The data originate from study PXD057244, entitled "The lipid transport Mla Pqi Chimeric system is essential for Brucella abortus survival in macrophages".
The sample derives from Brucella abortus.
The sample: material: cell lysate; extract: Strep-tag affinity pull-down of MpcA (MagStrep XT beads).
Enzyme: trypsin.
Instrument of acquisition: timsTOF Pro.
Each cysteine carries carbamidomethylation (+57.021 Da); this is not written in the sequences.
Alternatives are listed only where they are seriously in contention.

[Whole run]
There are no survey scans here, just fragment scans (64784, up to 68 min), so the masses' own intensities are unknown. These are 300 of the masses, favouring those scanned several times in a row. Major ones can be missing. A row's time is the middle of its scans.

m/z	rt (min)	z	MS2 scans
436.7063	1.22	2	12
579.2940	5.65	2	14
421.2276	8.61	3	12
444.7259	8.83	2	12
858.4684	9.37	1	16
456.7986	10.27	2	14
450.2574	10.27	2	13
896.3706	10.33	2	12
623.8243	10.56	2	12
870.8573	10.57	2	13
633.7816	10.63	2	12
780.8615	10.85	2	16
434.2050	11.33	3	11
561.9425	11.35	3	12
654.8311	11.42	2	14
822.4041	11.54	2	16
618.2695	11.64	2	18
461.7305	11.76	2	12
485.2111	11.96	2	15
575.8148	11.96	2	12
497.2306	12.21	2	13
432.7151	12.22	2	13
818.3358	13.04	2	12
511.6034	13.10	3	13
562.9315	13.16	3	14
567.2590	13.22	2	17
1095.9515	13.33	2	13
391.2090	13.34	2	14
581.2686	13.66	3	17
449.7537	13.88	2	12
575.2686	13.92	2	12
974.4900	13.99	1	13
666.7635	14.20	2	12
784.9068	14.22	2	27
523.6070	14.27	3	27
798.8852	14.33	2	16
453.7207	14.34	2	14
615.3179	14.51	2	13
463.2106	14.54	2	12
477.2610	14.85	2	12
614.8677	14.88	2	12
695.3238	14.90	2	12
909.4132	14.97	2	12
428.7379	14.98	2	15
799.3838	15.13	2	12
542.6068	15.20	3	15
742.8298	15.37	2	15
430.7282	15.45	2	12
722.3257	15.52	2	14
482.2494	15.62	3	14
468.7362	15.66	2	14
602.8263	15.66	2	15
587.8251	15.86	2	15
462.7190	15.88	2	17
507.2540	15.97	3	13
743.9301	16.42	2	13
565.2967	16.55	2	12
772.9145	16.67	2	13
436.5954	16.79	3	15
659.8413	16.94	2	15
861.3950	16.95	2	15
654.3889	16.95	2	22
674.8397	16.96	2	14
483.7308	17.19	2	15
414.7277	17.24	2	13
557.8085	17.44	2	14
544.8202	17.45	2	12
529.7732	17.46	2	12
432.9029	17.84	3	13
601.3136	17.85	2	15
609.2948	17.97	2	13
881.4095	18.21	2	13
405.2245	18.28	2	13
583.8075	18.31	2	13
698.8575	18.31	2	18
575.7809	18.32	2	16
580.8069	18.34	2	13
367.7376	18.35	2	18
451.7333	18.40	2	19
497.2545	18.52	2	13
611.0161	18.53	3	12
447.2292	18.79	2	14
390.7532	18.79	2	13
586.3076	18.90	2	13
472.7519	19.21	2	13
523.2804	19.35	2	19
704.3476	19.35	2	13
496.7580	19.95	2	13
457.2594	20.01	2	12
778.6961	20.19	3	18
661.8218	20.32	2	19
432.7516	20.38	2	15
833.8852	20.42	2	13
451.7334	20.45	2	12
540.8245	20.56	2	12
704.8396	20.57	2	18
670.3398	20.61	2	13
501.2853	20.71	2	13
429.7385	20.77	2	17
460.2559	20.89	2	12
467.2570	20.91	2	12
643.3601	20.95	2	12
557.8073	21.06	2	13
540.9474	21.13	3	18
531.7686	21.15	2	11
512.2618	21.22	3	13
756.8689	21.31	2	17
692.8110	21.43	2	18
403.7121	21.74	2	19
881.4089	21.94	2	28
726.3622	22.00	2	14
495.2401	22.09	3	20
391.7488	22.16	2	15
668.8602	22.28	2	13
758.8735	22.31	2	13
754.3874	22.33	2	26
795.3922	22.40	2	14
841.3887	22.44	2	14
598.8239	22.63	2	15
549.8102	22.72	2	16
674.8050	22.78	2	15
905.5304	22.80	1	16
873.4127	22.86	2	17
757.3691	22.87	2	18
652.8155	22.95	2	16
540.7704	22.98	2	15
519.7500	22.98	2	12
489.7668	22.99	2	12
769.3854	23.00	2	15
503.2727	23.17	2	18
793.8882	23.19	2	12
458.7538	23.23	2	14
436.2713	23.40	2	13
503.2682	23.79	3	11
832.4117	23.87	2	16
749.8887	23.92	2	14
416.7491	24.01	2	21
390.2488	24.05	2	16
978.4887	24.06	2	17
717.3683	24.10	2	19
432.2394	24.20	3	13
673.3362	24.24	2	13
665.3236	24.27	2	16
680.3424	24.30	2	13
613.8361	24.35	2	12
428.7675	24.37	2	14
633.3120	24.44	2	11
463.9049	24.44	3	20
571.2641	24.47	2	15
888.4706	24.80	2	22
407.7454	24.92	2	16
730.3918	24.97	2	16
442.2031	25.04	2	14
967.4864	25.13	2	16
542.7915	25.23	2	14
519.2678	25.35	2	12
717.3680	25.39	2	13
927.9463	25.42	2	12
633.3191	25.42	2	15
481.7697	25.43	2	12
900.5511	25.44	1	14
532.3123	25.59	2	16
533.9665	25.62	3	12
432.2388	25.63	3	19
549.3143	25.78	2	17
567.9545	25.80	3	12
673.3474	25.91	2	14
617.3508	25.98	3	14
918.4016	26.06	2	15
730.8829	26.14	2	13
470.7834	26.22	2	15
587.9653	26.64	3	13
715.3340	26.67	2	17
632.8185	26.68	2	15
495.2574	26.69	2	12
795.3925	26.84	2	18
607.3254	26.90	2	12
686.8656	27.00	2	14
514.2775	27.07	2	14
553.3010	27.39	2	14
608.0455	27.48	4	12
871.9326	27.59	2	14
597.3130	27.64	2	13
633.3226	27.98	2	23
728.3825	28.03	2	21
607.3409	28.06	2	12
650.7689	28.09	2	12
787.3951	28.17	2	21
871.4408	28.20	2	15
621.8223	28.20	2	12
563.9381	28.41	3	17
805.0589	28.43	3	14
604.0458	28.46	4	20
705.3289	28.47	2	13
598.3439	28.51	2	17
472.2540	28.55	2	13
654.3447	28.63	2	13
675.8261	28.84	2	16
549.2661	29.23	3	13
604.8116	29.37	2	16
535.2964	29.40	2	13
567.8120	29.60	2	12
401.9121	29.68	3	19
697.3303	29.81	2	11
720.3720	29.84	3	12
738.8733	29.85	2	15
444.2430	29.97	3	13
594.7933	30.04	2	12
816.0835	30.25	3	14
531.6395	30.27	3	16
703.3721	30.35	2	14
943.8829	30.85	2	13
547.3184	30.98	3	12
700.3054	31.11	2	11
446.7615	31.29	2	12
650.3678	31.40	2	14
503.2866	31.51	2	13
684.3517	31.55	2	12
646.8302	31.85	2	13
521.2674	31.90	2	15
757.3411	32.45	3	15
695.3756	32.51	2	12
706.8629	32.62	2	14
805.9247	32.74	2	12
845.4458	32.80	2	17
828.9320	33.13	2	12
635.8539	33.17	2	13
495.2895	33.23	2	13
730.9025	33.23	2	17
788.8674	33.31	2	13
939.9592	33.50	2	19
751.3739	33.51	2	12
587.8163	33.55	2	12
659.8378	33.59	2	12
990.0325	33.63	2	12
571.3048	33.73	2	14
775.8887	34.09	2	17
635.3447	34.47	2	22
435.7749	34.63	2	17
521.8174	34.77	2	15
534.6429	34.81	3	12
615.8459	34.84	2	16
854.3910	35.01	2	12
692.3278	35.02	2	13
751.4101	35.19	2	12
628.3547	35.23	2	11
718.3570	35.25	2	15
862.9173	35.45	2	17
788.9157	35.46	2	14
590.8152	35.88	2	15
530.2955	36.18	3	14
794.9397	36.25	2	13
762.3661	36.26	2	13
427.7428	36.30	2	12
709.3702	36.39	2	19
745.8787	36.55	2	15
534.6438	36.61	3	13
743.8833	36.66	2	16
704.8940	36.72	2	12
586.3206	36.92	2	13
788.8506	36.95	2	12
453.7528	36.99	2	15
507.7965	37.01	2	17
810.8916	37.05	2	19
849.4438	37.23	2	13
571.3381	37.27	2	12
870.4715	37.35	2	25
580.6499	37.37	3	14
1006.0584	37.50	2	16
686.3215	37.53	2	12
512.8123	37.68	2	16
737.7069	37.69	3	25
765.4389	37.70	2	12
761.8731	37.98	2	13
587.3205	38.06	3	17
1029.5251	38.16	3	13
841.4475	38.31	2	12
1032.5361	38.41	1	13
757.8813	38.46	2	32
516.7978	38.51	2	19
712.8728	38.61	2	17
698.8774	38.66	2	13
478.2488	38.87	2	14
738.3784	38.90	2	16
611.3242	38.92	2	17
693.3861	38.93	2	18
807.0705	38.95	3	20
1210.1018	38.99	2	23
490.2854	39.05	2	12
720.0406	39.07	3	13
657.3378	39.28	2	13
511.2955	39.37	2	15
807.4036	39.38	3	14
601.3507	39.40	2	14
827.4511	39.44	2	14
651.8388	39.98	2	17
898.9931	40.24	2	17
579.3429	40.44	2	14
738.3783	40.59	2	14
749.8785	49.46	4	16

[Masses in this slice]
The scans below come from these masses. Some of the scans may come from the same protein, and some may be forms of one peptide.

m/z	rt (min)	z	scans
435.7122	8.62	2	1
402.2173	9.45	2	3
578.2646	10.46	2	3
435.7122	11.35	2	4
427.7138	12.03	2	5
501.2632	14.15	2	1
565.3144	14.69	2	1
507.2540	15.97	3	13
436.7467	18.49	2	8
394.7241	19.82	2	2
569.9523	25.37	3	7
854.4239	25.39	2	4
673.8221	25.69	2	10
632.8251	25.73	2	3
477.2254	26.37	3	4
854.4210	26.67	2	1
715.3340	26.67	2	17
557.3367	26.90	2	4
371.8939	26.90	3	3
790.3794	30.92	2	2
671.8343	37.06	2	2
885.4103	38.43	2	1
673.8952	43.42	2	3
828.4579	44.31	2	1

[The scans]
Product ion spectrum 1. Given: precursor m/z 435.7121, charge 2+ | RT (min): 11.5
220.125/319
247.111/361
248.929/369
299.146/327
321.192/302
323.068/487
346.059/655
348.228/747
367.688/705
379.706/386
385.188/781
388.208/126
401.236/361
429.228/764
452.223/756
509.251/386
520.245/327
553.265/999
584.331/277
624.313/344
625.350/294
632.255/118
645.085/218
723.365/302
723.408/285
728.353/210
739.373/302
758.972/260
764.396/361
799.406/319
Plausible peptides:
- M[+15.9949]VATYNR (99%)
From: Small ribosomal subunit protein uS4 (rpsD, Q57DS5)
What each peak is:
mz,ion
452.223,y3
553.265,y4
624.313,y5
723.365,y6
247.111,b2

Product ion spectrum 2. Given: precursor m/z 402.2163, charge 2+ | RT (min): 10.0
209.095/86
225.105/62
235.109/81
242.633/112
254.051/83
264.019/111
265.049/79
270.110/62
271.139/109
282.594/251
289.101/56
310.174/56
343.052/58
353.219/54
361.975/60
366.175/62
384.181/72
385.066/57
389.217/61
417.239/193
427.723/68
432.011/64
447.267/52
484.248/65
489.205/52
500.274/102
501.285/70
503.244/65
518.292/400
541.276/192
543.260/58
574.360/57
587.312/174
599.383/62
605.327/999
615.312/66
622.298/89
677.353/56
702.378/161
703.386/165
Plausible peptides:
- TPSTIER (99%)
From: Agmatinase, hypothetical (BruAb1_0803, Q57DW3)
What each peak is:
mz,ion
417.239,y3
518.292,y4
605.327,y5
702.378,y6
500.274,b5
587.312,y5-H2O

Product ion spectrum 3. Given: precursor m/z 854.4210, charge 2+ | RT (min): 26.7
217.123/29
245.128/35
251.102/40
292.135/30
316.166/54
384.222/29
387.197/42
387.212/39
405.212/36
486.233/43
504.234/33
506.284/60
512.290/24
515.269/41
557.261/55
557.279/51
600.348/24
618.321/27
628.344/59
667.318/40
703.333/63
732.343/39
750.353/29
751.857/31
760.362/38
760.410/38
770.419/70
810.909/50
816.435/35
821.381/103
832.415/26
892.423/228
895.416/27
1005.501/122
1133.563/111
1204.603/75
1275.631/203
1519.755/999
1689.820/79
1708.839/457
Plausible peptides:
- STPFAAQIAAEDCAKK (99%)
From: Small ribosomal subunit protein uS11 (rpsK, Q57CT1)
What each peak is:
mz,ion
506.284,y4
750.353,y6
821.381,y7
892.423,y8
1005.501,y9
1133.563,y10
1204.603,y11
1275.631,y12
1519.755,y14
810.909,y15^2+
703.333,b7
816.435,b8
732.343,y6-H2O
751.857,y14-NH3^2+
486.233,b5-H2O
557.279,b6-H2O
245.128,int PF
316.166,int PFA
628.344,int PFAAQI

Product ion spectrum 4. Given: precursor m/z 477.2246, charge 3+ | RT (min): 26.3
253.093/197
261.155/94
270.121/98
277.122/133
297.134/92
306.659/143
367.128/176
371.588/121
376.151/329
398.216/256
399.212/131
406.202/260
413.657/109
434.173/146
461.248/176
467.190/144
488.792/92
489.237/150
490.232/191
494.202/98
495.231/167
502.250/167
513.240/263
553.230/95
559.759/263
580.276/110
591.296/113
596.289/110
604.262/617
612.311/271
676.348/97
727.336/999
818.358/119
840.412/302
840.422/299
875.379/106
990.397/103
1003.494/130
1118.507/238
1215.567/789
Plausible peptides:
- DVPDYIDVDHNK (99%)
From: Small ribosomal subunit protein uS4 (rpsD, Q57DS5)
What each peak is:
mz,ion
261.155,y2
398.216,y3
513.240,y4
612.311,y5
306.659,y5^2+
727.336,y6
840.422,y7
1003.494,y8
502.250,y8^2+
1118.507,y9
559.759,y9^2+
1215.567,y10
818.358,b7
495.231,y4-H2O
253.093,int DH
376.151,int PDY
467.190,int DVDH
489.237,int PDYI
604.262,int PDYID

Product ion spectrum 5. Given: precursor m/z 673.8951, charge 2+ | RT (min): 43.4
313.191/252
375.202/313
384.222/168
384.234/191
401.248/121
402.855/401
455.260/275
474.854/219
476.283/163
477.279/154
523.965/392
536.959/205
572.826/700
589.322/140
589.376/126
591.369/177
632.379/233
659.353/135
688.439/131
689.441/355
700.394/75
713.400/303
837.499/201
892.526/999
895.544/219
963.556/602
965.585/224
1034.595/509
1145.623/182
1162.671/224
Plausible peptides:
- ALQAAGFVITSIR (99%)
From: Small ribosomal subunit protein uS11 (rpsK, Q57CT1)
What each peak is:
mz,ion
476.283,y4
589.376,y5
688.439,y6
892.526,y8
963.556,y9
1034.595,y10
1162.671,y11
313.191,b3
384.222,b4
455.260,b5
659.353,b7
1145.623,y11-NH3
572.826,y11-H2O^2+
375.202,int AGFV

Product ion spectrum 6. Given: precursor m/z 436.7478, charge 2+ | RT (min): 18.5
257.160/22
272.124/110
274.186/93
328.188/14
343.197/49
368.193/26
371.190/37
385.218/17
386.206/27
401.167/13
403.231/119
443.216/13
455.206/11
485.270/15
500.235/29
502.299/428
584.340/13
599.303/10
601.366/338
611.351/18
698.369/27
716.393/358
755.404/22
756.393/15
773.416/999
Plausible peptides:
- VGDVVEVR (99%)
From: Small ribosomal subunit protein uS4 (rpsD, Q57DS5)
What each peak is:
mz,ion
274.186,y2
403.231,y3
502.299,y4
601.366,y5
716.393,y6
773.416,y7
272.124,b3
371.190,b4
599.303,b6
698.369,b7
257.160,y2-NH3
385.218,y3-H2O
386.206,y3-NH3
485.270,y4-NH3
584.340,y5-NH3
755.404,y7-H2O
756.393,y7-NH3
343.197,a4
328.188,int VVE
443.216,int DVVE

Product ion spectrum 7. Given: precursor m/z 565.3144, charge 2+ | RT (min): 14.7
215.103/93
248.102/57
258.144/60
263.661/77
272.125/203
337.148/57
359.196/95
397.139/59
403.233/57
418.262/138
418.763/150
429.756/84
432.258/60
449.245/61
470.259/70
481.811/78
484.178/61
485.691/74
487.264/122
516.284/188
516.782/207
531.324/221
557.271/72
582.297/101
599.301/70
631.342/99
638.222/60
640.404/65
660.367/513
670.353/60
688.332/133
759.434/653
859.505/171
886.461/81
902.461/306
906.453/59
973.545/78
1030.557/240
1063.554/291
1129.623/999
Relative to scan 6, the neutral mass is about 257.13 Da heavier. Shared peaks include that scan's b3 and b6. Moved by the same mass: that scan's y2 to 531.324 (y4 here), y3 to 660.367 (y5 here), y4 to 759.434 (y6 here), y6 to 973.545 (y8 here), y7 to 1030.557 (y9 here).
Plausible peptides:
- VGDVVEVREK (99%)
From: Small ribosomal subunit protein uS4 (rpsD, Q57DS5)
What each peak is:
mz,ion
432.258,y3
531.324,y4
660.367,y5
759.434,y6
429.756,y7^2+
973.545,y8
487.264,y8^2+
1030.557,y9
272.125,b3
470.259,b5
599.301,b6
258.144,y2-H2O
1129.623,prec

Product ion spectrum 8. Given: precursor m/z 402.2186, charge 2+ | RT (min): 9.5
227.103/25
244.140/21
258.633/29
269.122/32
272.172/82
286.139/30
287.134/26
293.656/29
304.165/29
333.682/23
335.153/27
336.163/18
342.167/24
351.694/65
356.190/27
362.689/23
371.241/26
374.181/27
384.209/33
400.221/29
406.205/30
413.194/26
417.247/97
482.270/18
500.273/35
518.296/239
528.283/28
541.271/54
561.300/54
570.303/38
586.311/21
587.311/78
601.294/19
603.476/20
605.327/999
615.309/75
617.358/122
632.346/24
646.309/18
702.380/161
Same precursor as scan 2. Shared peaks include that scan's b5, y3, y4, y5 and y6.
Plausible peptides:
- TPSTIER (99%)
From: Agmatinase, hypothetical (BruAb1_0803, Q57DW3)
What each peak is:
mz,ion
304.165,y2
417.247,y3
518.296,y4
605.327,y5
702.380,y6
351.694,y6^2+
286.139,b3
500.273,b5
287.134,y2-NH3
400.221,y3-NH3
587.311,y5-H2O

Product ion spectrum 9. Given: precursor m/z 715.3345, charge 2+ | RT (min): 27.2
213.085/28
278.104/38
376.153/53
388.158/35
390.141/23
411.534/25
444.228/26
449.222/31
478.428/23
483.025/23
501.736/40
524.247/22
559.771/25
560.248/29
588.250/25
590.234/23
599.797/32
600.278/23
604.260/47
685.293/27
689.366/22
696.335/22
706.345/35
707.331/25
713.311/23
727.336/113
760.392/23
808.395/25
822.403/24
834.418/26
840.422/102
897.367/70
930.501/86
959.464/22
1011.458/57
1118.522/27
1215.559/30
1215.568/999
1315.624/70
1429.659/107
The same neutral mass as scan 4, at another charge. Recurring here: scan 4's y6, y7, y9 and y10.
Plausible peptides:
- DVPDYIDVDHNK (90%)
From: Small ribosomal subunit protein uS4 (rpsD, Q57DS5)
What each peak is:
mz,ion
727.336,y6
840.422,y7
1118.522,y9
1215.568,y10
590.234,b5
822.403,y7-H2O
1429.659,prec
376.153,int PDY
604.260,int PDYID

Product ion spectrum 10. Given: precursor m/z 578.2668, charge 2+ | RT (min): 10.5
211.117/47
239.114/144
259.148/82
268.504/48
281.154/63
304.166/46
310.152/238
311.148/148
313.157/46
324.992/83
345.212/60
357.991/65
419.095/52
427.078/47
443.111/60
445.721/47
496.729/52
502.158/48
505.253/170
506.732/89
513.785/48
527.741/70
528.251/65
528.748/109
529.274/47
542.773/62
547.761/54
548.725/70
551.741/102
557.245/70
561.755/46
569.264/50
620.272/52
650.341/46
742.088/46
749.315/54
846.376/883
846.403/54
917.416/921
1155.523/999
Plausible peptides:
- THAPEDCGIR (99%)
From: Agmatinase, hypothetical (BruAb1_0803, Q57DW3)
What each peak is:
mz,ion
505.253,y4
620.272,y5
749.315,y6
846.376,y7
917.416,y8
527.741,y9^2+
239.114,b2
310.152,b3
211.117,a2
569.264,prec-H2O^2+
1155.523,prec
502.158,int PEDC

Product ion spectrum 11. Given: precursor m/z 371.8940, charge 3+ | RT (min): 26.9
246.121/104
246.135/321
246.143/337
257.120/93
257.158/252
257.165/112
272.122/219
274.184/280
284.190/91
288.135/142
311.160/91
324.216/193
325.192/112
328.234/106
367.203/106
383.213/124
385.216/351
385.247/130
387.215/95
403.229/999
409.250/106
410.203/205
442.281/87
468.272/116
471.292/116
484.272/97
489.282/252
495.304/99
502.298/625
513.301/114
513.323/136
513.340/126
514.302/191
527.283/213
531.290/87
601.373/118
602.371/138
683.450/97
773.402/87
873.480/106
Against scan 6, this peptide measures about 241.18 Da heavier. Recurring here: that scan's y2, y3, y4, y5 and y7. Moved by the same mass: that scan's b3 to 513.301 (b5 here).
Plausible peptides:
- LKVGDVVEVR (99%)
From: Small ribosomal subunit protein uS4 (rpsD, Q57DS5)
What each peak is:
mz,ion
274.184,y2
403.229,y3
502.298,y4
601.373,y5
773.402,y7
387.215,y7^2+
513.301,b5
257.158,b5^2+
385.216,y3-H2O
272.122,int VGD

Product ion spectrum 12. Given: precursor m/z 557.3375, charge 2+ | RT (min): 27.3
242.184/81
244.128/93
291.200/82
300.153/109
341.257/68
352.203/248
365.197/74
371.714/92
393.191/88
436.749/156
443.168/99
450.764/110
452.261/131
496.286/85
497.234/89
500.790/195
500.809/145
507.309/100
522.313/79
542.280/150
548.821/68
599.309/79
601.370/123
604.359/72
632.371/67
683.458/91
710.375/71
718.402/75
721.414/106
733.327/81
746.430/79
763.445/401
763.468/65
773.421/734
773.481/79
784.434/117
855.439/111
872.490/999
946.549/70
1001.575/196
Plausible peptides:
- LKVGDVVEVR (90%)
From: Small ribosomal subunit protein uS4 (rpsD, Q57DS5)
What each peak is:
mz,ion
601.370,y5
773.421,y7
872.490,y8
436.749,y8^2+
341.257,b3
548.821,prec-NH3^2+

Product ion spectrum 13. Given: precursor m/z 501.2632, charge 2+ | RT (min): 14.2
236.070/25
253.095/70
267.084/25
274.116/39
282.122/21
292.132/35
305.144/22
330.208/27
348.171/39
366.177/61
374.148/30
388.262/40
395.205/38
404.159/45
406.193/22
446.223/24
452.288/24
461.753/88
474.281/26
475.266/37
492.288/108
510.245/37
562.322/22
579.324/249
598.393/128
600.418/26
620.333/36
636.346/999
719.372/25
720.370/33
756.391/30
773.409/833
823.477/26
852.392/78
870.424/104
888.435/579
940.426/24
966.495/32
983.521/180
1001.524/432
Plausible peptides:
- IDHGSFVAR (99%)
From: Agmatinase, hypothetical (BruAb1_0803, Q57DW3)
What each peak is:
mz,ion
492.288,y4
579.324,y5
636.346,y6
773.409,y7
888.435,y8
366.177,b3
474.281,y4-H2O
475.266,y4-NH3
756.391,y7-NH3
870.424,y8-H2O
348.171,b3-H2O
253.095,int DH
274.116,int GSF-H2O
282.122,int HGS
292.132,int GSF

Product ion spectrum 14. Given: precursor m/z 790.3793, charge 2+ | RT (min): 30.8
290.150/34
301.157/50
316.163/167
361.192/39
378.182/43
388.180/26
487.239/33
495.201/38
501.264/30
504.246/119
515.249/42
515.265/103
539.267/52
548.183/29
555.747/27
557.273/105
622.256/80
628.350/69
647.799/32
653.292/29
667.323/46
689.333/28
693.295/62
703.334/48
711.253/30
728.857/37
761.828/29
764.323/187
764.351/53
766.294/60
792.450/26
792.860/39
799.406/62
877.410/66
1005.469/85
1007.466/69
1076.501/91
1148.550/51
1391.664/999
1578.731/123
Against scan 3, the neutral mass is about 128.08 Da lighter. The peaks in common include scan 3's b7. Shifted by that mass: that scan's y6 to 622.256 (y5 here), y7 to 693.295 (y6 here), y8 to 764.323 (y7 here), y9 to 877.410 (y8 here), y10 to 1005.469 (y9 here).
Plausible peptides:
- STPFAAQIAAEDCAK (99%)
From: Small ribosomal subunit protein uS11 (rpsK, Q57CT1)
What each peak is:
mz,ion
378.182,y3
622.256,y5
693.295,y6
764.323,y7
877.410,y8
1005.469,y9
1076.501,y10
647.799,y12^2+
1391.664,y13
504.246,b5
703.334,b7
557.273,b6-H2O
799.406,b8-NH3
290.150,int FAA
515.265,int PFAAQ
628.350,int PFAAQI

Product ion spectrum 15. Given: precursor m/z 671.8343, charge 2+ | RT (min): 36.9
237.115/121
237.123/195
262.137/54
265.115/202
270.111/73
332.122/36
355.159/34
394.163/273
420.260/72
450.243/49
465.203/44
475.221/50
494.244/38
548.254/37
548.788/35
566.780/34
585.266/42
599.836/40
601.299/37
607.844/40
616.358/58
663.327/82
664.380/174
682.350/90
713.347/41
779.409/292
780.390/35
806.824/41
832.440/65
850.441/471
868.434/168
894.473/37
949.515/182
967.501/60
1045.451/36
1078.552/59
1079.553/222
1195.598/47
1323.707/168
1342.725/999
Plausible peptides:
- TYEVADTLFQR (99%)
From: Transcriptional regulator, hypothetical (BruAb1_0100, Q57FR8)
What each peak is:
mz,ion
450.243,y3
664.380,y5
779.409,y6
850.441,y7
949.515,y8
1078.552,y9
265.115,b2
394.163,b3
832.440,y7-H2O
475.221,b4-H2O
237.123,a2
663.327,prec-NH3^2+

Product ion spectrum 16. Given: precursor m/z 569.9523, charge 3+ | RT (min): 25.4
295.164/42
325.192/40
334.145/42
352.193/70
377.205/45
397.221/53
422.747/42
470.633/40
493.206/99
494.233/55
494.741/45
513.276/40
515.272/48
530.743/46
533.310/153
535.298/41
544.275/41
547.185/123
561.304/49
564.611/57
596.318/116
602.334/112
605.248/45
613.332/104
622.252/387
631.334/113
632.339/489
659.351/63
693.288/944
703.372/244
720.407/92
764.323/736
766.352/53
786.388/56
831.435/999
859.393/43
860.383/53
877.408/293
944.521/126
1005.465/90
Relative to scan 14, this peptide measures about 128.09 Da heavier. Recurring here: scan 14's y5, y6, y7, y8 and y9. Shifted by that mass: that scan's b5 to 632.339 (b6 here), b7 to 831.435 (b8 here).
Plausible peptides:
- KSTPFAAQIAAEDCAK (99%)
From: Small ribosomal subunit protein uS11 (rpsK, Q57CT1)
What each peak is:
mz,ion
493.206,y4
622.252,y5
693.288,y6
764.323,y7
877.408,y8
1005.465,y9
561.304,b5
632.339,b6
703.372,b7
352.193,b7^2+
831.435,b8
944.521,b9
859.393,y8-H2O
860.383,y8-NH3
494.233,y9-H2O^2+
544.275,b5-NH3
533.310,a5

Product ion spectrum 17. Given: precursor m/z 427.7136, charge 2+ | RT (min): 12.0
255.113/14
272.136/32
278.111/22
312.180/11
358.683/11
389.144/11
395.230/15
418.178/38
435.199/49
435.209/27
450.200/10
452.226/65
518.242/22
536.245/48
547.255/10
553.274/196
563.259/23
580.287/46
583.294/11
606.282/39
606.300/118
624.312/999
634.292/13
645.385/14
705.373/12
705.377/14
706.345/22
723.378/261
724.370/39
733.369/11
Compared with scan 1, this peptide measures about 16.00 Da lighter. The peaks in common include scan 1's y3, y4, y5 and y6.
Plausible peptides:
- MVATYNR (99%)
From: Small ribosomal subunit protein uS4 (rpsD, Q57DS5)
What each peak is:
mz,ion
452.226,y3
553.274,y4
624.312,y5
723.378,y6
272.136,y2-NH3
435.199,y3-NH3
536.245,y4-NH3
606.300,y5-H2O
705.373,y6-H2O
706.345,y6-NH3
450.200,int ATYN

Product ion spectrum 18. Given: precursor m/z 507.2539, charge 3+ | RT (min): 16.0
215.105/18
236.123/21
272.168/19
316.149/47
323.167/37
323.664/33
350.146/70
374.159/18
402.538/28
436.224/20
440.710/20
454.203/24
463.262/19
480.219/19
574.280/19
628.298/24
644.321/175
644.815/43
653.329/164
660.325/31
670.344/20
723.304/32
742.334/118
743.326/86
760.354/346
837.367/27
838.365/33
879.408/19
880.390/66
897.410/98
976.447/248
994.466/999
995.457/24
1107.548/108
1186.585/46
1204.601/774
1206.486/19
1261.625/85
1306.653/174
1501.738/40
Plausible peptides:
- DVTPIPHN[+0.9840]GCRPR (98%)
From: Small ribosomal subunit protein uS11 (rpsK, Q57CT1)
What each peak is:
mz,ion
272.168,y2
323.167,y5^2+
760.354,y6
897.410,y7
994.466,y8
1107.548,y9
1204.601,y10
653.329,y11^2+
215.105,b2
316.149,b3
628.298,y5-NH3
743.326,y6-NH3
880.390,y7-NH3
644.321,y11-H2O^2+
644.815,y11-NH3^2+
350.146,int PHN[+0.9840]
374.159,int GCR
723.304,int PHN[+0.9840]GCR

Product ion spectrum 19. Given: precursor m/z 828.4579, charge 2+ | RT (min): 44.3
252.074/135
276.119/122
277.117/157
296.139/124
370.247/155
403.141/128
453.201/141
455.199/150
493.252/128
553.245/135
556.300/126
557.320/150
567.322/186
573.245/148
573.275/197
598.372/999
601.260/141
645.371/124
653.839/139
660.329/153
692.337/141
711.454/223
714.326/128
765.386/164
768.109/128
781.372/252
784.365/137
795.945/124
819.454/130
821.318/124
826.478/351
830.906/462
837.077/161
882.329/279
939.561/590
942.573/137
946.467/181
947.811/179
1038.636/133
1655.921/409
Plausible peptides:
- FINENVLDIPNIVR (90%)
From: Transcriptional regulator, hypothetical (BruAb1_0100, Q57FR8)
What each peak is:
mz,ion
598.372,y5
711.454,y6
826.478,y7
939.561,y8
1038.636,y9
370.247,y3-NH3
601.260,b5-NH3
819.454,prec-H2O^2+
1655.921,prec

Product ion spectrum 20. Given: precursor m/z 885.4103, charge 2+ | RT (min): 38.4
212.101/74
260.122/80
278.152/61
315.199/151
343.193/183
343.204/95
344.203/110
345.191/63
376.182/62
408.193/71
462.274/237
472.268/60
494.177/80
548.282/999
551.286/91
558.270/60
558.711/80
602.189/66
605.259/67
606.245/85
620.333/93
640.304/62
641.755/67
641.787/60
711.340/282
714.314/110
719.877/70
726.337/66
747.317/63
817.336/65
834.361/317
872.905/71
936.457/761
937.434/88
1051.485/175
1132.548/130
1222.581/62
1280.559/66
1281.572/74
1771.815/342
Plausible peptides:
- ASAIFDNDPQYPFER (90%)
From: Agmatinase, hypothetical (BruAb1_0803, Q57DW3)
What each peak is:
mz,ion
548.282,y4
711.340,y5
936.457,y7
1051.485,y8
1280.559,y10
714.314,y11^2+
834.361,b8
212.101,b3-H2O
817.336,b8-NH3
408.193,int YPF
1281.572,y10 M+1

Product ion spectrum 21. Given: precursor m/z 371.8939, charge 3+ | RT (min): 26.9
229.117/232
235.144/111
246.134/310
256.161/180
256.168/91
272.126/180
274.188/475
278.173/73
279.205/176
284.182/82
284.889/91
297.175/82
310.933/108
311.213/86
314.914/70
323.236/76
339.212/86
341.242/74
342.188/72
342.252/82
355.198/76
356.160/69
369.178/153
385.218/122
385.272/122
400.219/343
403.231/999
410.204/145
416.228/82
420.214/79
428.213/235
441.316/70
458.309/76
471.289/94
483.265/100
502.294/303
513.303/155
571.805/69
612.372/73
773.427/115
Same precursor as scan 11 and at about the same time. The peaks in common include that scan's b5, y2, y3 and y4.
Plausible peptides:
- LKVGDVVEVR (99%)
From: Small ribosomal subunit protein uS4 (rpsD, Q57DS5)
What each peak is:
mz,ion
274.188,y2
403.231,y3
502.294,y4
513.303,b5
612.372,b6
385.218,y3-H2O
272.126,int VGD
400.219,int KVGD

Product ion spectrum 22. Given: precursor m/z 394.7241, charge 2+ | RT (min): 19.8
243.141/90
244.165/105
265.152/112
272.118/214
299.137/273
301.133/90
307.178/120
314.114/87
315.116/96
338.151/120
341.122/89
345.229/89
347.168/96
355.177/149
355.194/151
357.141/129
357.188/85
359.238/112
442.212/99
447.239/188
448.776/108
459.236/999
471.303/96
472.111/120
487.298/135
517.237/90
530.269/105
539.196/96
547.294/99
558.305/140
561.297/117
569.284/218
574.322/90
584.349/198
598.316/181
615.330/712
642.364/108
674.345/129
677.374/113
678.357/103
Plausible peptides:
- FGPQAIR (90%)
From: Agmatinase, hypothetical (BruAb1_0803, Q57DW3)
What each peak is:
mz,ion
359.238,y3
487.298,y4
584.349,y5

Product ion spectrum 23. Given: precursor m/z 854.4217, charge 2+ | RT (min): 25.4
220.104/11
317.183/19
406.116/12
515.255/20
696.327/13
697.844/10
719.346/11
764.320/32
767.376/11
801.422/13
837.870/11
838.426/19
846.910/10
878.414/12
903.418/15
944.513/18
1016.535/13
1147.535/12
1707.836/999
Plausible peptides:
- KSTPFAAQIAAEDCAK (60%)
- other (40%)
From: Small ribosomal subunit protein uS11 (rpsK, Q57CT1), if the peptide is right
What each peak is:
mz,ion
764.320,y7
1147.535,y11
696.327,y13^2+
317.183,b3
944.513,b9
1707.836,prec

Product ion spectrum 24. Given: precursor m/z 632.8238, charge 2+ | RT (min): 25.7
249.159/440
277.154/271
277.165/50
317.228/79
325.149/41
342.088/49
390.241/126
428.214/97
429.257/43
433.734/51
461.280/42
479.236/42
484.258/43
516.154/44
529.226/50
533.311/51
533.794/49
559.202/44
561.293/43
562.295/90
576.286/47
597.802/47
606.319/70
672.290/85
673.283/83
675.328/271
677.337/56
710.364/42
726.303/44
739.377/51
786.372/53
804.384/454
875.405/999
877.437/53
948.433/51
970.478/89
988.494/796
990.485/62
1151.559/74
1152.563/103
Plausible peptides:
- IYIAENEDIGK (99%)
From: Transcriptional regulator, hypothetical (BruAb1_0100, Q57FR8)
What each peak is:
mz,ion
561.293,y5
675.328,y6
804.384,y7
875.405,y8
988.494,y9
1151.559,y10
576.286,y10^2+
277.154,b2
390.241,b3
461.280,b4
948.433,b8
786.372,y7-H2O
970.478,y9-H2O
249.159,a2
428.214,int IAEN
1152.563,y10 M+1

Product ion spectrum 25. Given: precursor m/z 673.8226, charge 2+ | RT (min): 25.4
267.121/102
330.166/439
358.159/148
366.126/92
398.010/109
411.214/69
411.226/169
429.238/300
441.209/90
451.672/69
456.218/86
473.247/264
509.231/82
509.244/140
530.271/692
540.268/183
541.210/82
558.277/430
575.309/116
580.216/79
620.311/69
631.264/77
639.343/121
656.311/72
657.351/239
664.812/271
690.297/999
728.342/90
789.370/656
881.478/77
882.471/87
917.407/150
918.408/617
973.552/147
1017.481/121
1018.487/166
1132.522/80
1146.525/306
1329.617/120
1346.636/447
Plausible peptides:
- SLEVEVCGPGSGR (99%)
From: Small ribosomal subunit protein uS11 (rpsK, Q57CT1)
What each peak is:
mz,ion
473.247,y5
530.271,y6
690.297,y7
789.370,y8
918.408,y9
1017.481,y10
509.244,y10^2+
1146.525,y11
330.166,b3
429.238,b4
558.277,b5
657.351,b6
456.218,y5-NH3
411.226,b4-H2O
540.268,b5-H2O
639.343,b6-H2O
664.812,prec-H2O^2+
1346.636,prec
358.159,int EVE

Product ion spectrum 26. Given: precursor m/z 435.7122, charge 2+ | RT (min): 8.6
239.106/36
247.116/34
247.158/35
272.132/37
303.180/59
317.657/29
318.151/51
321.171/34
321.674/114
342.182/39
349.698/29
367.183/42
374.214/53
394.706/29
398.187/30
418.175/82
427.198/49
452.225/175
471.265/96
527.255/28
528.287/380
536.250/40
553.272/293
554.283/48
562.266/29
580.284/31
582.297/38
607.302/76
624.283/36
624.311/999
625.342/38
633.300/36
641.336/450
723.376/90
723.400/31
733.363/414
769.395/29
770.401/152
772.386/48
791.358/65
Same precursor as scan 1, but 3 min earlier. Shared peaks include scan 1's b2, y3, y4, y5 and y6.
Plausible peptides:
- M[+15.9949]VATYNR (99%)
From: Small ribosomal subunit protein uS4 (rpsD, Q57DS5)
What each peak is:
mz,ion
452.225,y3
553.272,y4
624.311,y5
723.376,y6
247.116,b2
318.151,b3
272.132,y2-NH3
536.250,y4-NH3
427.198,prec-NH3^2+

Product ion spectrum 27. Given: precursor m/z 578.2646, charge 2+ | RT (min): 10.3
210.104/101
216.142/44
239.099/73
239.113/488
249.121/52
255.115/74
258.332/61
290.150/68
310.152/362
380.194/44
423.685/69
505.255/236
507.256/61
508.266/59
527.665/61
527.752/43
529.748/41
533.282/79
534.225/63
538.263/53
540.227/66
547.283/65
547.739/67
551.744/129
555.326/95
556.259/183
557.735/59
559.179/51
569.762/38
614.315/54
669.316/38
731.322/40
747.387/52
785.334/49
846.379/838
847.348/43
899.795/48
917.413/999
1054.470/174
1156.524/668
Same precursor as scan 10 and at about the same time. Recurring here: that scan's b2, b3, y4, y7 and y8.
Plausible peptides:
- THAPEDCGIR (90%)
From: Agmatinase, hypothetical (BruAb1_0803, Q57DW3)
What each peak is:
mz,ion
505.255,y4
846.379,y7
423.685,y7^2+
917.413,y8
1054.470,y9
239.113,b2
310.152,b3
731.322,y6-H2O
559.179,int PEDCG

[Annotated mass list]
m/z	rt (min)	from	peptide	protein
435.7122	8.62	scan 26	M[+15.9949]VATYNR	rpsD
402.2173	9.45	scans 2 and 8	TPSTIER	Agmatinase, hypothetical (Q57DW3)
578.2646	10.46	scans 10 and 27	THAPEDCGIR	Agmatinase, hypothetical (Q57DW3)
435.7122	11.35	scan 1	M[+15.9949]VATYNR	rpsD
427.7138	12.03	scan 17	MVATYNR	rpsD
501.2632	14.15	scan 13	IDHGSFVAR	Agmatinase, hypothetical (Q57DW3)
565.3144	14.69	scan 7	VGDVVEVREK	rpsD
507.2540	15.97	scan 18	DVTPIPHN[+0.9840]GCRPR	rpsK
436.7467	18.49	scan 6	VGDVVEVR	rpsD
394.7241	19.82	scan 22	FGPQAIR	Agmatinase, hypothetical (Q57DW3)
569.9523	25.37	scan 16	KSTPFAAQIAAEDCAK	rpsK
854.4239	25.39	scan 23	KSTPFAAQIAAEDCAK (uncertain)	rpsK, if the peptide is right
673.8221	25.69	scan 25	SLEVEVCGPGSGR	rpsK
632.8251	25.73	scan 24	IYIAENEDIGK	Transcriptional regulator, hypothetical (Q57FR8)
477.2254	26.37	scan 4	DVPDYIDVDHNK	rpsD
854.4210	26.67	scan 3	STPFAAQIAAEDCAKK	rpsK
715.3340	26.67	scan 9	DVPDYIDVDHNK	rpsD
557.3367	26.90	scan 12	LKVGDVVEVR	rpsD
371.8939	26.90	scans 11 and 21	LKVGDVVEVR	rpsD
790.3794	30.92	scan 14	STPFAAQIAAEDCAK	rpsK
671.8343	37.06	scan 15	TYEVADTLFQR	Transcriptional regulator, hypothetical (Q57FR8)
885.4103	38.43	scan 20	ASAIFDNDPQYPFER	Agmatinase, hypothetical (Q57DW3)
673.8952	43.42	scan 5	ALQAAGFVITSIR	rpsK
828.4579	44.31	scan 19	FINENVLDIPNIVR	Transcriptional regulator, hypothetical (Q57FR8)

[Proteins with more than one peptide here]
- Scans 1, 4, 6, 7, 9, 11, 12, 17, 21 and 26: 5 peptides of Small ribosomal subunit protein uS4 (rpsD, Q57DS5). These scans cover residues 135-146 and 163-181 of its 205 residues.
- Scans 2, 8, 10, 13, 20, 22 and 27: 5 peptides of Agmatinase, hypothetical (BruAb1_0803, Q57DW3). These scans cover residues 63-69, 71-85, 109-115, 170-178 and 197-206 of its 316 residues.
- Scans 3, 5, 14, 16, 18 and 25: 6 peptides of Small ribosomal subunit protein uS11 (rpsK, Q57CT1). These scans cover residues 57-73, 81-93 and 99-124 of its 129 residues. Scan 23 may belong here too.
- Scans 15, 19 and 24: 3 peptides of Transcriptional regulator, hypothetical (BruAb1_0100, Q57FR8). These scans cover residues 15-25 and 44-68 of its 78 residues.